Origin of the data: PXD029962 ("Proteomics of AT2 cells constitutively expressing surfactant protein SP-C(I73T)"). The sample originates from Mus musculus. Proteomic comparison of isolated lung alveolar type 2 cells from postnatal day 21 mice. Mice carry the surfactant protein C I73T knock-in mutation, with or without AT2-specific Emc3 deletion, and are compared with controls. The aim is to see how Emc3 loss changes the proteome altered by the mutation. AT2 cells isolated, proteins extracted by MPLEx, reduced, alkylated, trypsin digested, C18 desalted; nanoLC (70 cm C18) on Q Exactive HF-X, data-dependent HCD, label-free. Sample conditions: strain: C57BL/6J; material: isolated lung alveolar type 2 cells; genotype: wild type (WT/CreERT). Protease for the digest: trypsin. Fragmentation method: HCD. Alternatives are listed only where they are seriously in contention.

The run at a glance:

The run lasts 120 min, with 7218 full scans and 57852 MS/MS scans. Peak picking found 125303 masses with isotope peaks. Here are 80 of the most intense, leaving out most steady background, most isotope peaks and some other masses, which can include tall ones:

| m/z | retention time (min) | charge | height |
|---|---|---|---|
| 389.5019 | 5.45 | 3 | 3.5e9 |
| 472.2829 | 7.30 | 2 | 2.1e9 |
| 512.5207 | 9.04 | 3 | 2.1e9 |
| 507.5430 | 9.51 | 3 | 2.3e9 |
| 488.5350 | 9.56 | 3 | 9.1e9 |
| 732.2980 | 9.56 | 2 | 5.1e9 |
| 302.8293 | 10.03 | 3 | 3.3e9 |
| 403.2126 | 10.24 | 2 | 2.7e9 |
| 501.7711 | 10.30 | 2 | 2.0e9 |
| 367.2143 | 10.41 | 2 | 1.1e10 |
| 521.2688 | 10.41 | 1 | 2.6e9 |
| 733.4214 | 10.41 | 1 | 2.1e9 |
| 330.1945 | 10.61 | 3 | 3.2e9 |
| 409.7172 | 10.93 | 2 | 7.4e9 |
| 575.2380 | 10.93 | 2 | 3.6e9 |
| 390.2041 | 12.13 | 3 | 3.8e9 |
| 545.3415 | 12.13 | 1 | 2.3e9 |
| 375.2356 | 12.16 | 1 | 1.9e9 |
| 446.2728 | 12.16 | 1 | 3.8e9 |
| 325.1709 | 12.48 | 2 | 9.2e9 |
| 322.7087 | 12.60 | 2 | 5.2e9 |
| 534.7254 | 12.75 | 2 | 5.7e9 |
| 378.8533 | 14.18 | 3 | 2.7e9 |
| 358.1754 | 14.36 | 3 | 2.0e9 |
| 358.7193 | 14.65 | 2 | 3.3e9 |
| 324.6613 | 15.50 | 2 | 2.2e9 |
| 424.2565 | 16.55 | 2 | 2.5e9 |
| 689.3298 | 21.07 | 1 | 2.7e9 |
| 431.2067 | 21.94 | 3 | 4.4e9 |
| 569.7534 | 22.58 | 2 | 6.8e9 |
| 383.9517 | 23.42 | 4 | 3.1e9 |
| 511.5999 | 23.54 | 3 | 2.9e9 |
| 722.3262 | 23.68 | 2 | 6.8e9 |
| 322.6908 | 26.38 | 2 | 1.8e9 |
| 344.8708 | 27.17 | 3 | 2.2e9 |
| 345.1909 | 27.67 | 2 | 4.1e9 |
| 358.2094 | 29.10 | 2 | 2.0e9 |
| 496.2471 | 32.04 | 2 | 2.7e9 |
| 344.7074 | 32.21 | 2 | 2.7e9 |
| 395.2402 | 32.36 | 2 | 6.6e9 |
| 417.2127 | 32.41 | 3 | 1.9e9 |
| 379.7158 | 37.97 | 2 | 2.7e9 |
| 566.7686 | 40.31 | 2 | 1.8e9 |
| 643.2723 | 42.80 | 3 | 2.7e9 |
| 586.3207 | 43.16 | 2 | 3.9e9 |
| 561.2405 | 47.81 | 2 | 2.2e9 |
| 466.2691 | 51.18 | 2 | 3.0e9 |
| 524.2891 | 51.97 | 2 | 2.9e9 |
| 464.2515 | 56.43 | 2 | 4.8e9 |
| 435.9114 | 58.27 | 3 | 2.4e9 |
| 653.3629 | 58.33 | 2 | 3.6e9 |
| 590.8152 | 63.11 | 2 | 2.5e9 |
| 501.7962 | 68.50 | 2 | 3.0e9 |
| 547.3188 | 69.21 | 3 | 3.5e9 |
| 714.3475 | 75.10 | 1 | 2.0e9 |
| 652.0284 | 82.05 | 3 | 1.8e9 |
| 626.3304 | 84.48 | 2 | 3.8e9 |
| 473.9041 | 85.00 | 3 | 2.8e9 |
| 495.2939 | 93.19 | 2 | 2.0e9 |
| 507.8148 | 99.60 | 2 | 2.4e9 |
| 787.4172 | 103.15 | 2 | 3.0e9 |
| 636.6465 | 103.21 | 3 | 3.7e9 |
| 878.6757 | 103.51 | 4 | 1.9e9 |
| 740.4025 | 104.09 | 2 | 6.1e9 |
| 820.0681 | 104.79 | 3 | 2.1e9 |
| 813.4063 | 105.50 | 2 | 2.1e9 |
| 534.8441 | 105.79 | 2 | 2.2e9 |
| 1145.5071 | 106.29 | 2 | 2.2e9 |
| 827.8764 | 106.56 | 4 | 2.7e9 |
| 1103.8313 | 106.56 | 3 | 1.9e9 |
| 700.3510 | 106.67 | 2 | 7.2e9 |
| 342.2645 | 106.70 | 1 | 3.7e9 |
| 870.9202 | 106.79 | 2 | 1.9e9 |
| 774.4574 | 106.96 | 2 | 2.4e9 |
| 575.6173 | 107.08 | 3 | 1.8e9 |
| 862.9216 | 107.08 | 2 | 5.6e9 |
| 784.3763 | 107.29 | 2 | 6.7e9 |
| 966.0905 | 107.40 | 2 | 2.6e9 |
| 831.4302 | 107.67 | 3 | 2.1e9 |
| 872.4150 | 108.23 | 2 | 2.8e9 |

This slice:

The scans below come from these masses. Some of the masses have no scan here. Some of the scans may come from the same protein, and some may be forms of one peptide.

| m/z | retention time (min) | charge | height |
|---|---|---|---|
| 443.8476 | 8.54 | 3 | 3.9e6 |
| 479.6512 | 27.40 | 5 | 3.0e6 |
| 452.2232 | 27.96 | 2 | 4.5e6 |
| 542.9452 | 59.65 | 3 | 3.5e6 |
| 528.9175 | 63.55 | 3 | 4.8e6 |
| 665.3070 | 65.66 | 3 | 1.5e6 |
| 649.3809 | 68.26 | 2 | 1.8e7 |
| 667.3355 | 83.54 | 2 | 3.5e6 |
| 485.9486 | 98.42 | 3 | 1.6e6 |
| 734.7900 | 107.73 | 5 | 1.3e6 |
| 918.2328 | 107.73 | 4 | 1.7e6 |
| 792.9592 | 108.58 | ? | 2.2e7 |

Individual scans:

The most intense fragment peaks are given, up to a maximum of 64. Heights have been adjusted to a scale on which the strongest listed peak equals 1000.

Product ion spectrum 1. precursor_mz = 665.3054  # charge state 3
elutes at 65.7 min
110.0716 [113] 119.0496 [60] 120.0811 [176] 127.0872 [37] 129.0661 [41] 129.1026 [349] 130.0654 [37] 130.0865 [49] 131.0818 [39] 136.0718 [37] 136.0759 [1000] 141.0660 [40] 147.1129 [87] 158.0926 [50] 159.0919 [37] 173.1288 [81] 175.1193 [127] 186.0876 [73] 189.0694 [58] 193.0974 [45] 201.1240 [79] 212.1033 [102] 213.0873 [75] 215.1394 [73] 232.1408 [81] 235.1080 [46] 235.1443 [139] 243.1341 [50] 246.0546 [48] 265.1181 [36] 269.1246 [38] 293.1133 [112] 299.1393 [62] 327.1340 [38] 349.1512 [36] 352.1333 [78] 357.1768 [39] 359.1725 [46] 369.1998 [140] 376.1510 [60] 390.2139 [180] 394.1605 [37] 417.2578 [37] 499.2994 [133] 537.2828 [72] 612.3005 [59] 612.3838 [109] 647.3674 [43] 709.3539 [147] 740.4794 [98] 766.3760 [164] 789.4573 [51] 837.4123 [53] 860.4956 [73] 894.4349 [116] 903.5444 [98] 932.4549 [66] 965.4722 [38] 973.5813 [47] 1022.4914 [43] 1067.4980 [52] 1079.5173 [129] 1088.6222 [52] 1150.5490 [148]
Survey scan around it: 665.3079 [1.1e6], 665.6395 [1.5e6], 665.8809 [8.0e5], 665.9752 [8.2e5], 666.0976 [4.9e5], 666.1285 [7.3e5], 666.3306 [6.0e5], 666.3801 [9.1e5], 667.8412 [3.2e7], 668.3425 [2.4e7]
What each peak is: 175.1193 (y1+) | 232.1408 (y2+) | 369.1998 (y3+) | 612.3005 (y5+) | 709.3539 (y6+) | 766.3760 (y7+) | 837.4123 (y8+) | 894.4349 (y9+) | 965.4722 (y10+) | 1022.4914 (y11+) | 1079.5173 (y12+) | 1150.5490 (y13+) | 189.0694 (b2+) | 352.1333 (b3+) | 158.0926 (y1-NH3+) | 129.0661 (int AG) | 173.1288 (int TV-CO) | 186.0876 (int AGG) | 201.1240 (int TV) | 212.1033 (int GPG) | 265.1181 (int YE-CO) | 293.1133 (int YE) | 299.1393 (int YY-CO) | 327.1340 (int YY) | 376.1510 (int YET-H2O) | 394.1605 (int YET) | 110.0716 (Imm-H) | 136.0759 (Imm-Y) | 159.0919 (Imm-W)
Match: MGYYETVAGGAGAGPGWHGR (confidence 0.99)

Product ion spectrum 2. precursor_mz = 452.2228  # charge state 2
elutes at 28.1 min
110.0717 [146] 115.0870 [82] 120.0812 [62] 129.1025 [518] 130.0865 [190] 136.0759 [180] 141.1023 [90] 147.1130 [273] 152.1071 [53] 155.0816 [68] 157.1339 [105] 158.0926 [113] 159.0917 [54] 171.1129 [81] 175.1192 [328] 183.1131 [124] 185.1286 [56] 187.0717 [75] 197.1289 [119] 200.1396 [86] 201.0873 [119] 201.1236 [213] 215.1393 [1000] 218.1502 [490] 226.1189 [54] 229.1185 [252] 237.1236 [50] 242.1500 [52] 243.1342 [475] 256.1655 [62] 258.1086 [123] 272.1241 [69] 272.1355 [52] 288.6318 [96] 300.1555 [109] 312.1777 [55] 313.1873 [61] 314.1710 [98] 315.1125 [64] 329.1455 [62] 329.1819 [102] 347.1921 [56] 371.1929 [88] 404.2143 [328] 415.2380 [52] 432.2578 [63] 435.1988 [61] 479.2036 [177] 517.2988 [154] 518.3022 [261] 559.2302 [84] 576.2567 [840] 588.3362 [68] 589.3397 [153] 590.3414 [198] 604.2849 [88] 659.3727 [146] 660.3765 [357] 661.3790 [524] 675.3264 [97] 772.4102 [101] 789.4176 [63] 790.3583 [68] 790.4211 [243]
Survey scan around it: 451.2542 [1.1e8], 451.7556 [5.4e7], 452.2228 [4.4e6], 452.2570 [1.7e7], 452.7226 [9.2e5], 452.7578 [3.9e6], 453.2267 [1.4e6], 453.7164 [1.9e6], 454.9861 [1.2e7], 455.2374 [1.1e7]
What each peak is: 175.1192 (y1+) | 479.2036 (y4+) | 576.2567 (y5+) | 288.6318 (y5++) | 675.3264 (y6+) | 790.3583 (y7+) | 229.1185 (b2+) | 158.0926 (y1-NH3+) | 559.2302 (y5-NH3+) | 201.1236 (a2+) | 315.1125 (int PGC[Carbamidomethyl])
Match: LDVPGC[Carbamidomethyl]SR (confidence 0.99)

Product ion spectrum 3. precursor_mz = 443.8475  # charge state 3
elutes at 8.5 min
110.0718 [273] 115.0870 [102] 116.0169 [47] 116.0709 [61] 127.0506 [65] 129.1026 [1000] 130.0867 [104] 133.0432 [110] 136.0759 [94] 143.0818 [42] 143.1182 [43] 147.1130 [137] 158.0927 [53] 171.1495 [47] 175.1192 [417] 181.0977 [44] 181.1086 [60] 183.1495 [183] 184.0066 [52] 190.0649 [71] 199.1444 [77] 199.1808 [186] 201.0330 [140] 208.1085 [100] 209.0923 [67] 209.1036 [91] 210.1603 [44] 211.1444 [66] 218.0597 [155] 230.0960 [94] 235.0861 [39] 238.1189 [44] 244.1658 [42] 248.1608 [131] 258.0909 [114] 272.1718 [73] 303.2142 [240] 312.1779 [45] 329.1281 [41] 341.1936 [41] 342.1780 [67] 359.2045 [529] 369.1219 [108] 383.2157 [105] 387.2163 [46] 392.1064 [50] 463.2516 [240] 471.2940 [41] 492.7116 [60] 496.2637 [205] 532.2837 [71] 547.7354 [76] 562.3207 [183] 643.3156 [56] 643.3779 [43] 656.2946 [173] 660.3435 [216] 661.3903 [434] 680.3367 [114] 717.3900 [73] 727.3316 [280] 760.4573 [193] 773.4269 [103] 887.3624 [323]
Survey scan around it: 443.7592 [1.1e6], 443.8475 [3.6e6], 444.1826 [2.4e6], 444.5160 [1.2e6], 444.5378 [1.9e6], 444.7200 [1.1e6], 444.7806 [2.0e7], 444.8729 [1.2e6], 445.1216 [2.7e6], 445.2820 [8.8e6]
What each peak is: 175.1192 (y1+) | 359.2045 (y3+) | 496.2637 (y4+) | 656.2946 (y5+) | 727.3316 (y6+) | 887.3624 (y7+) | 492.7116 (y8++) | 218.0597 (b2+) | 158.0927 (y1-NH3+) | 341.1936 (y3-H2O+) | 342.1780 (y3-NH3+) | 547.7354 (y9-H2O++) | 190.0649 (a2+) | 329.1281 (int PC[Carbamidomethyl]A) | 392.1064 (int C[Carbamidomethyl]AC[Carbamidomethyl]) | 110.0718 (Imm-H) | 133.0432 (Imm-C(cam))
Match: GC[Carbamidomethyl]QPC[Carbamidomethyl]AC[Carbamidomethyl]HPSR (confidence 0.99)
Likely co-fragmented peptide: KVVVSQTK, 2+, precursor 444.78. Ions: 147.1130 (y1+) | 248.1608 (y2+) | 463.2516 (y4+) | 562.3207 (y5+) | 661.3903 (y6+) | 760.4573 (y7+)

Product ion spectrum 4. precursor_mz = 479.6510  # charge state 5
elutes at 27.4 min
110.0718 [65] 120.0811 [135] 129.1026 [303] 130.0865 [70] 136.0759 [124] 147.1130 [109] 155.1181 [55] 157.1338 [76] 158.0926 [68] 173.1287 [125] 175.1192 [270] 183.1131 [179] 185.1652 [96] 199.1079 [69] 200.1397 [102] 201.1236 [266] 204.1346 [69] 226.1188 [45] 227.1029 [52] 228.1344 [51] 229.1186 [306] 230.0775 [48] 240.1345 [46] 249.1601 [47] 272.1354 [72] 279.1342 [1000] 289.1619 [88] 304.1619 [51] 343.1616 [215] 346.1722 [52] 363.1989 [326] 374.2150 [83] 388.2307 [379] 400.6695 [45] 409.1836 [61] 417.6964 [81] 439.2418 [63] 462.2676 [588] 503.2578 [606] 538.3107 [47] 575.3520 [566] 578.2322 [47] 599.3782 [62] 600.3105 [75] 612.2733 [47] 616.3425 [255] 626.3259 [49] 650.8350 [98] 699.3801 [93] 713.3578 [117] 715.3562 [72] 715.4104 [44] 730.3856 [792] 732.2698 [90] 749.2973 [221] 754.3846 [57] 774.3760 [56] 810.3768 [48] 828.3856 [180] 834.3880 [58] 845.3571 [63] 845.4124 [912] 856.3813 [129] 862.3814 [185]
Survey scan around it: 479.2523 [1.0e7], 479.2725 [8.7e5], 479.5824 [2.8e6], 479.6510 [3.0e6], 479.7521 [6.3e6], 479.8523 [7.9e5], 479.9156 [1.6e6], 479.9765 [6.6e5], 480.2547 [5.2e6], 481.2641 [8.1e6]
What each peak is: 175.1192 (y1+) | 374.2150 (y3+) | 600.3105 (y10++) | 650.8350 (y11++) | 715.3562 (y12++) | 439.2418 (b4+) | 538.3107 (b5+) | 754.3846 (b7+) | 158.0926 (y1-NH3+) | 462.2676 (y8-H2O++)
Match: GRPQVESIPETEEARKPDQAR at M+1 (confidence 0.90)

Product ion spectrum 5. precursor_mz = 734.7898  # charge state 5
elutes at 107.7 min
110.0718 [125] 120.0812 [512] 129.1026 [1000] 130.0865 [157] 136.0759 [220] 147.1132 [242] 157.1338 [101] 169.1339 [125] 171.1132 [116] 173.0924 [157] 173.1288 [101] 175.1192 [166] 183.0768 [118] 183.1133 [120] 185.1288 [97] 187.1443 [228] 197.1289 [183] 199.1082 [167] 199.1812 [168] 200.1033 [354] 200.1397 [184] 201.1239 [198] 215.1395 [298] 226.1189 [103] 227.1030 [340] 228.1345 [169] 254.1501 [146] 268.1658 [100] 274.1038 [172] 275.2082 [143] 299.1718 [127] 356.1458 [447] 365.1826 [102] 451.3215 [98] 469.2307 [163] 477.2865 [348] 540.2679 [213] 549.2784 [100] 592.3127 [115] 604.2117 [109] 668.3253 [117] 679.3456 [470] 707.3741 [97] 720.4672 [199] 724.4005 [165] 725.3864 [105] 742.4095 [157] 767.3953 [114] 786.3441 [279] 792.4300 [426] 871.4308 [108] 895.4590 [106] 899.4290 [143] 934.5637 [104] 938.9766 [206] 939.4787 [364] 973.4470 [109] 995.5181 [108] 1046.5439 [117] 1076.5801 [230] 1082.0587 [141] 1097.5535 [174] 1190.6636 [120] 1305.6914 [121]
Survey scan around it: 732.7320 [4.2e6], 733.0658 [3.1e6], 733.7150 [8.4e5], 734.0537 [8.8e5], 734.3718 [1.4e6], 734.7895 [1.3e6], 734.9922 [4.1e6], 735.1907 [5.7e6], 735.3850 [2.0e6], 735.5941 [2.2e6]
What each peak is: 147.1132 (y1+) | 275.2082 (y2+) | 477.2865 (y4+) | 592.3127 (y5+) | 679.3456 (y6+) | 792.4300 (y7+) | 1076.5801 (y10+) | 895.4590 (y17++) | 938.9766 (y18++) | 995.5181 (y19++) | 742.4095 (b7+) | 1097.5535 (b10+) | 549.2784 (b10++) | 129.1026 (y1-H2O+) | 130.0865 (y1-NH3+) | 724.4005 (b7-H2O+) | 725.3864 (b7-NH3+) | 540.2679 (b10-H2O++) | 274.1038 (int SDA) | 299.1718 (int AQV) | 356.1458 (int PEE) | 469.2307 (int PEEI) | 668.3253 (int PEEIAQ) | 939.4787 (y18++ iso1)
Match: QSKPVTTPEEIAQVATISANGDKDIGNIISDAMKK (confidence 0.90)

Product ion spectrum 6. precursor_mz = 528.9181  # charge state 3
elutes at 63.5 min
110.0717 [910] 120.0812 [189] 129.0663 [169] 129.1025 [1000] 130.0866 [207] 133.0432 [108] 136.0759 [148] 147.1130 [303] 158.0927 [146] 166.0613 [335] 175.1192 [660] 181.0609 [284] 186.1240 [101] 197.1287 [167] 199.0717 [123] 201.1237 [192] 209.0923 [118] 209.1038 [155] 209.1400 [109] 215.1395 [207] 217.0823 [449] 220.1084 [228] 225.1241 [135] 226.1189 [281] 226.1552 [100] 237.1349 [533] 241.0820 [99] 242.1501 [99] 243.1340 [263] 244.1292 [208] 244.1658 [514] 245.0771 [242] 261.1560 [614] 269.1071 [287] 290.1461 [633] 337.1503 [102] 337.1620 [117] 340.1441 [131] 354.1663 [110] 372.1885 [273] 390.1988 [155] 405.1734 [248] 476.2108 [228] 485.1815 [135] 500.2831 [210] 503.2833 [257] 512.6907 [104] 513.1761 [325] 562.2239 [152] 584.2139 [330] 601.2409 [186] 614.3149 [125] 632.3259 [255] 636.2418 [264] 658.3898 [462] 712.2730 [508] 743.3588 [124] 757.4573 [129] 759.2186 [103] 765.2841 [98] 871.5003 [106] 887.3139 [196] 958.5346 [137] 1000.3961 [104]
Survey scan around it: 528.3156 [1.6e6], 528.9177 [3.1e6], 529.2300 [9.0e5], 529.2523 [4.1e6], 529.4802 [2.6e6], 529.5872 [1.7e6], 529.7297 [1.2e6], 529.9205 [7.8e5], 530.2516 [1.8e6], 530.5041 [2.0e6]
What each peak is: 147.1130 (y1+) | 261.1560 (y2+) | 390.1988 (y3+) | 503.2833 (y4+) | 632.3259 (y5+) | 245.0771 (b2+) | 513.1761 (b4+) | 584.2139 (b5+) | 712.2730 (b6+) | 129.1025 (y1-H2O+) | 130.0866 (y1-NH3+) | 244.1292 (y2-NH3+) | 372.1885 (y3-H2O+) | 614.3149 (y5-H2O+) | 743.3588 (y6-NH3+) | 217.0823 (a2+) | 485.1815 (a4+) | 337.1620 (int HAQ) | 340.1441 (int MHA) | 110.0717 (Imm-H)
Match: DEMHAQLQELENK (confidence 0.99)
Likely co-fragmented peptide: VSNVEGILAR, 2+, precursor 529.31. Ions: 175.1192 (y1+) | 658.3898 (y6+) | 757.4573 (y7+) | 871.5003 (y8+) | 958.5346 (y9+)

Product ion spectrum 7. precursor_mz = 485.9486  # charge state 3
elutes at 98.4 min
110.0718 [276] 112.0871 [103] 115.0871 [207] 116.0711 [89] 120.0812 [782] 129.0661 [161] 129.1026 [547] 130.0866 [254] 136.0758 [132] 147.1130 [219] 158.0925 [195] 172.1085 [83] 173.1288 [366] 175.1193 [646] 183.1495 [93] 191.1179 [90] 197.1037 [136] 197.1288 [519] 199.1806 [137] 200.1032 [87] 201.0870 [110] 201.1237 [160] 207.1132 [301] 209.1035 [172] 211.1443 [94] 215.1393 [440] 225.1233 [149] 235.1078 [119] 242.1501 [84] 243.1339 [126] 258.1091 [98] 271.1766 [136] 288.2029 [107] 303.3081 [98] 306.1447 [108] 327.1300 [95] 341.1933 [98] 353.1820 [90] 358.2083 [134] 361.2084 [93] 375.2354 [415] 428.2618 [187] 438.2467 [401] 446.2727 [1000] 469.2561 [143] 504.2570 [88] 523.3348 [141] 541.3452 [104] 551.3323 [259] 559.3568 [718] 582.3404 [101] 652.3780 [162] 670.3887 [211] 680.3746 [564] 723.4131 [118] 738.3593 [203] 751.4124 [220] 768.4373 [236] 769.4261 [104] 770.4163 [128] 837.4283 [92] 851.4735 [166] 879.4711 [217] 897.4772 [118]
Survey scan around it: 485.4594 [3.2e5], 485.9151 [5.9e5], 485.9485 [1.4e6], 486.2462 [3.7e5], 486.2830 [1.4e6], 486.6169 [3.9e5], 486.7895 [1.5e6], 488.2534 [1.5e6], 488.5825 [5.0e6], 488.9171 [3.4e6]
What each peak is: 175.1193 (y1+) | 288.2029 (y2+) | 375.2354 (y3+) | 446.2727 (y4+) | 559.3568 (y5+) | 243.1339 (b2+) | 769.4261 (b7+) | 897.4772 (b8+) | 158.0925 (y1-NH3+) | 271.1766 (y2-NH3+) | 358.2083 (y3-NH3+) | 428.2618 (y4-H2O+) | 541.3452 (y5-H2O+) | 670.3887 (y6-NH3+) | 225.1233 (b2-H2O+) | 438.2467 (b4-H2O+) | 551.3323 (b5-H2O+) | 680.3746 (b6-H2O+) | 751.4124 (b7-H2O+) | 879.4711 (b8-H2O+) | 215.1393 (a2+) | 172.1085 (int AQ-CO) | 173.1288 (int SL-CO) | 200.1032 (int AQ) | 201.0870 (int EA) | 201.1237 (int SL) | 242.1501 (int QL) | 112.0871 (Imm-R-NH3)
Match: ELGRLEAQLASLR (confidence 0.99)

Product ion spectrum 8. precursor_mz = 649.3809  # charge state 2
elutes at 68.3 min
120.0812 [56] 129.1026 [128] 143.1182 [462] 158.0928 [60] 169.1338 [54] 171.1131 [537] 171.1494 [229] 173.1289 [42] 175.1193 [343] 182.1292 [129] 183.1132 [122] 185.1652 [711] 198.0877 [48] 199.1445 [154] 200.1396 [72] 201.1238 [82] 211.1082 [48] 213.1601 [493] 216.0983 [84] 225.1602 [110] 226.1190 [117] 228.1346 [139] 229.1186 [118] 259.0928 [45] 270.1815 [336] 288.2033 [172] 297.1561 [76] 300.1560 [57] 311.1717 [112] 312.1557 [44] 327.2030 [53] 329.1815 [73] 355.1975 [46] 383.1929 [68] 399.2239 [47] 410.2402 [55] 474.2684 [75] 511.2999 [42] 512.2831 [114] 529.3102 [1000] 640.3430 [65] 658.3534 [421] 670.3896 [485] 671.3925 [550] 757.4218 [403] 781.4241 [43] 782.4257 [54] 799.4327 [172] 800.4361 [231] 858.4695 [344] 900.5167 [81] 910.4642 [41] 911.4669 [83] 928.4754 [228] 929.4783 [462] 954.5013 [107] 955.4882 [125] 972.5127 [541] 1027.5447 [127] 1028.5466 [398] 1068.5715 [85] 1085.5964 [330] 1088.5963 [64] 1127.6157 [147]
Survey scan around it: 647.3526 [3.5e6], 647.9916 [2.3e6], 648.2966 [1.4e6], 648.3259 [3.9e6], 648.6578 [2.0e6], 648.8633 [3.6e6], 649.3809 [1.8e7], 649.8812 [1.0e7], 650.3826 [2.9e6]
What each peak is: 175.1193 (y1+) | 529.3102 (y5+) | 658.3534 (y6+) | 757.4218 (y7+) | 858.4695 (y8+) | 972.5127 (y9+) | 1085.5964 (y10+) | 213.1601 (b2+) | 158.0928 (y1-NH3+) | 511.2999 (y5-H2O+) | 512.2831 (y5-NH3+) | 640.3430 (y6-H2O+) | 954.5013 (y9-H2O+) | 955.4882 (y9-NH3+) | 1068.5715 (y10-NH3+) | 185.1652 (a2+) | 143.1182 (int AV-CO) | 171.1131 (int AV) | 173.1289 (int TV-CO) | 183.1132 (int TV-H2O) | 198.0877 (int NT-H2O) | 200.1396 (int IN-CO) | 201.1238 (int TV) | 211.1082 (int VE-H2O) | 216.0983 (int NT) | 228.1346 (int IN) | 229.1186 (int VE) | 311.1717 (int INT-H2O) | 327.2030 (int VIN) | 329.1815 (int INT) | 355.1975 (int PSAV)
Match: LVINTVEPSAVR (confidence 0.99)

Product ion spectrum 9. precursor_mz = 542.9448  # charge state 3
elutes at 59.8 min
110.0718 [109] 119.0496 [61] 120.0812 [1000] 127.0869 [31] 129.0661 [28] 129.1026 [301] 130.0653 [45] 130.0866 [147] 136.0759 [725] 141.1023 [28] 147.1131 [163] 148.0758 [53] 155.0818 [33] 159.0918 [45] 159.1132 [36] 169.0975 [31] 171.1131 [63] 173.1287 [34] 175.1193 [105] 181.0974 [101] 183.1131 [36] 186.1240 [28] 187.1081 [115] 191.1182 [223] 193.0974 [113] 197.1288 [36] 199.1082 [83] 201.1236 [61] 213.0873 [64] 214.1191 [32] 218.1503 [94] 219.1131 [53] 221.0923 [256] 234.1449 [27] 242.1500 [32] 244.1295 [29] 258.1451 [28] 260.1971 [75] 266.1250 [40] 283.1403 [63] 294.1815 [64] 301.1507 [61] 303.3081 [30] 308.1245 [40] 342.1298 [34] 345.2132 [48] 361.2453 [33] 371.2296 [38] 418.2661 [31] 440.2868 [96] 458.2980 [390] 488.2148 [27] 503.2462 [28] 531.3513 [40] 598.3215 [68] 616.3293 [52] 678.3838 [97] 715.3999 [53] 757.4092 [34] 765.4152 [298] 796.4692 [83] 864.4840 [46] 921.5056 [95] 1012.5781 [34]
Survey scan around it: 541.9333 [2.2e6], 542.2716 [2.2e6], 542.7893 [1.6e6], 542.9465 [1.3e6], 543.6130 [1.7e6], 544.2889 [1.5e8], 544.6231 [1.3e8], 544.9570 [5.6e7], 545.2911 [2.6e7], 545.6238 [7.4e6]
What each peak is: 147.1131 (y1+) | 218.1503 (y2+) | 159.1132 (y3++) | 418.2661 (y4+) | 531.3513 (y5+) | 796.4692 (y7+) | 219.1131 (b2+) | 488.2148 (b5+) | 129.1026 (y1-H2O+) | 130.0866 (y1-NH3+) | 201.1236 (y2-NH3+) | 191.1182 (a2+) | 342.1298 (int PDE) | 110.0718 (Imm-H) | 120.0812 (Imm-F)
Match: FADGPDEVHQLTVAK (confidence 0.99)
Likely co-fragmented peptide: YGVSGYPTLK, 2+, precursor 542.79. Ions: 221.0923 (b2+) | 260.1971 (y2+) | 361.2453 (y3+) | 458.2980 (y4+) | 678.3838 (y6+) | 765.4152 (y7+) | 864.4840 (y8+) | 921.5056 (y9+)

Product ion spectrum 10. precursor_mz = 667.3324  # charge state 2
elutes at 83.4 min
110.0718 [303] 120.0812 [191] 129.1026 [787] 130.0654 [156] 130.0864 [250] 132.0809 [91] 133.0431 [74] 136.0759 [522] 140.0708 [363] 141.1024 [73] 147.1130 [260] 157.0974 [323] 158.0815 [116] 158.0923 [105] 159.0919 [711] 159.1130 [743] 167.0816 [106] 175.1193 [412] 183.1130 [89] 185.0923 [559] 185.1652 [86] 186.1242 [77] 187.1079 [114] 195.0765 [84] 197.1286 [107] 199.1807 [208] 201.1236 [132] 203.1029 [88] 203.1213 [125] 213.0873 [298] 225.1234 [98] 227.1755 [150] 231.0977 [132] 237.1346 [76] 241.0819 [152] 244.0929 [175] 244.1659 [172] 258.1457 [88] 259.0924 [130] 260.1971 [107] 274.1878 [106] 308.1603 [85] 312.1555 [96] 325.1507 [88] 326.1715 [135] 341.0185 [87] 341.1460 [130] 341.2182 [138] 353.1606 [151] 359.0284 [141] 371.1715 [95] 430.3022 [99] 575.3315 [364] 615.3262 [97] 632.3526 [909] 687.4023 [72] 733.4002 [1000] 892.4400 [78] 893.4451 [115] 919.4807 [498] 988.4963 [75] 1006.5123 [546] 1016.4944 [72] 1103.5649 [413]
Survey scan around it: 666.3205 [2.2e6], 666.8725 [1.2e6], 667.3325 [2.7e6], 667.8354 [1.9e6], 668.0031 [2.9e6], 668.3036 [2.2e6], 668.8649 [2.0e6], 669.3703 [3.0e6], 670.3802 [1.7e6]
What each peak is: 175.1193 (y1+) | 274.1878 (y2+) | 575.3315 (y5+) | 632.3526 (y6+) | 733.4002 (y7+) | 919.4807 (y8+) | 1006.5123 (y9+) | 1103.5649 (y10+) | 231.0977 (b2+) | 158.0923 (y1-NH3+) | 615.3262 (y6-NH3+) | 988.4963 (y9-H2O+) | 213.0873 (b2-H2O+) | 203.1029 (a2+) | 157.0974 (int PS-CO) | 167.0816 (int PS-H2O) | 185.0923 (int PS) | 353.1606 (int PSW-H2O) | 371.1715 (int PSW) | 120.0812 (Imm-F) | 159.0919 (Imm-W)
Match: ETPSWTGPGFVR (confidence 0.99)

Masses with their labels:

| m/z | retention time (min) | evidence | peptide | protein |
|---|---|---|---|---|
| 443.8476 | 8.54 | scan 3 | GC[Carbamidomethyl]QPC[Carbamidomethyl]AC[Carbamidomethyl]HPSR | Lamb2 |
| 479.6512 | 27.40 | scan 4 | GRPQVESIPETEEARKPDQAR at M+1 | Eps8l1 |
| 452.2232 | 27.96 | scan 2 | LDVPGC[Carbamidomethyl]SR | Lamb2 |
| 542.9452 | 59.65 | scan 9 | FADGPDEVHQLTVAK | Acad10 |
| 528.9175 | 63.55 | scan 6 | DEMHAQLQELENK | Sun2 |
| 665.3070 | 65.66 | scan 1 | MGYYETVAGGAGAGPGWHGR | Oplah |
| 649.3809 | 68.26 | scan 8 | LVINTVEPSAVR | Eps8l1 |
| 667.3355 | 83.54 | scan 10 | ETPSWTGPGFVR | Lamb2 |
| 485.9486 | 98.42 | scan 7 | ELGRLEAQLASLR | Sun2 |
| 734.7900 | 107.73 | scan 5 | QSKPVTTPEEIAQVATISANGDKDIGNIISDAMKK | Hspd1 |
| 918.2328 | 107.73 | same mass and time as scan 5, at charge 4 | QSKPVTTPEEIAQVATISANGDKDIGNIISDAMKK | Hspd1 |
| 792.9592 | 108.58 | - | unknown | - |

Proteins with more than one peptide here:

- Scans 2, 3 and 10: 3 peptides of Laminin subunit beta-2 (Lamb2, Q61292). These scans cover residues 40-47, 593-604 and 1092-1102 of its 1799 residues.
- Scans 4 and 8: 2 peptides of Epidermal growth factor receptor kinase substrate 8-like protein 1 (Eps8l1, Q8R5F8). These scans cover residues 198-230 of its 716 residues.
- Scans 6 and 7: 2 peptides of SUN domain-containing protein 2 (Sun2, Q8BJS4). These scans cover residues 424-436 and 493-505 of its 731 residues.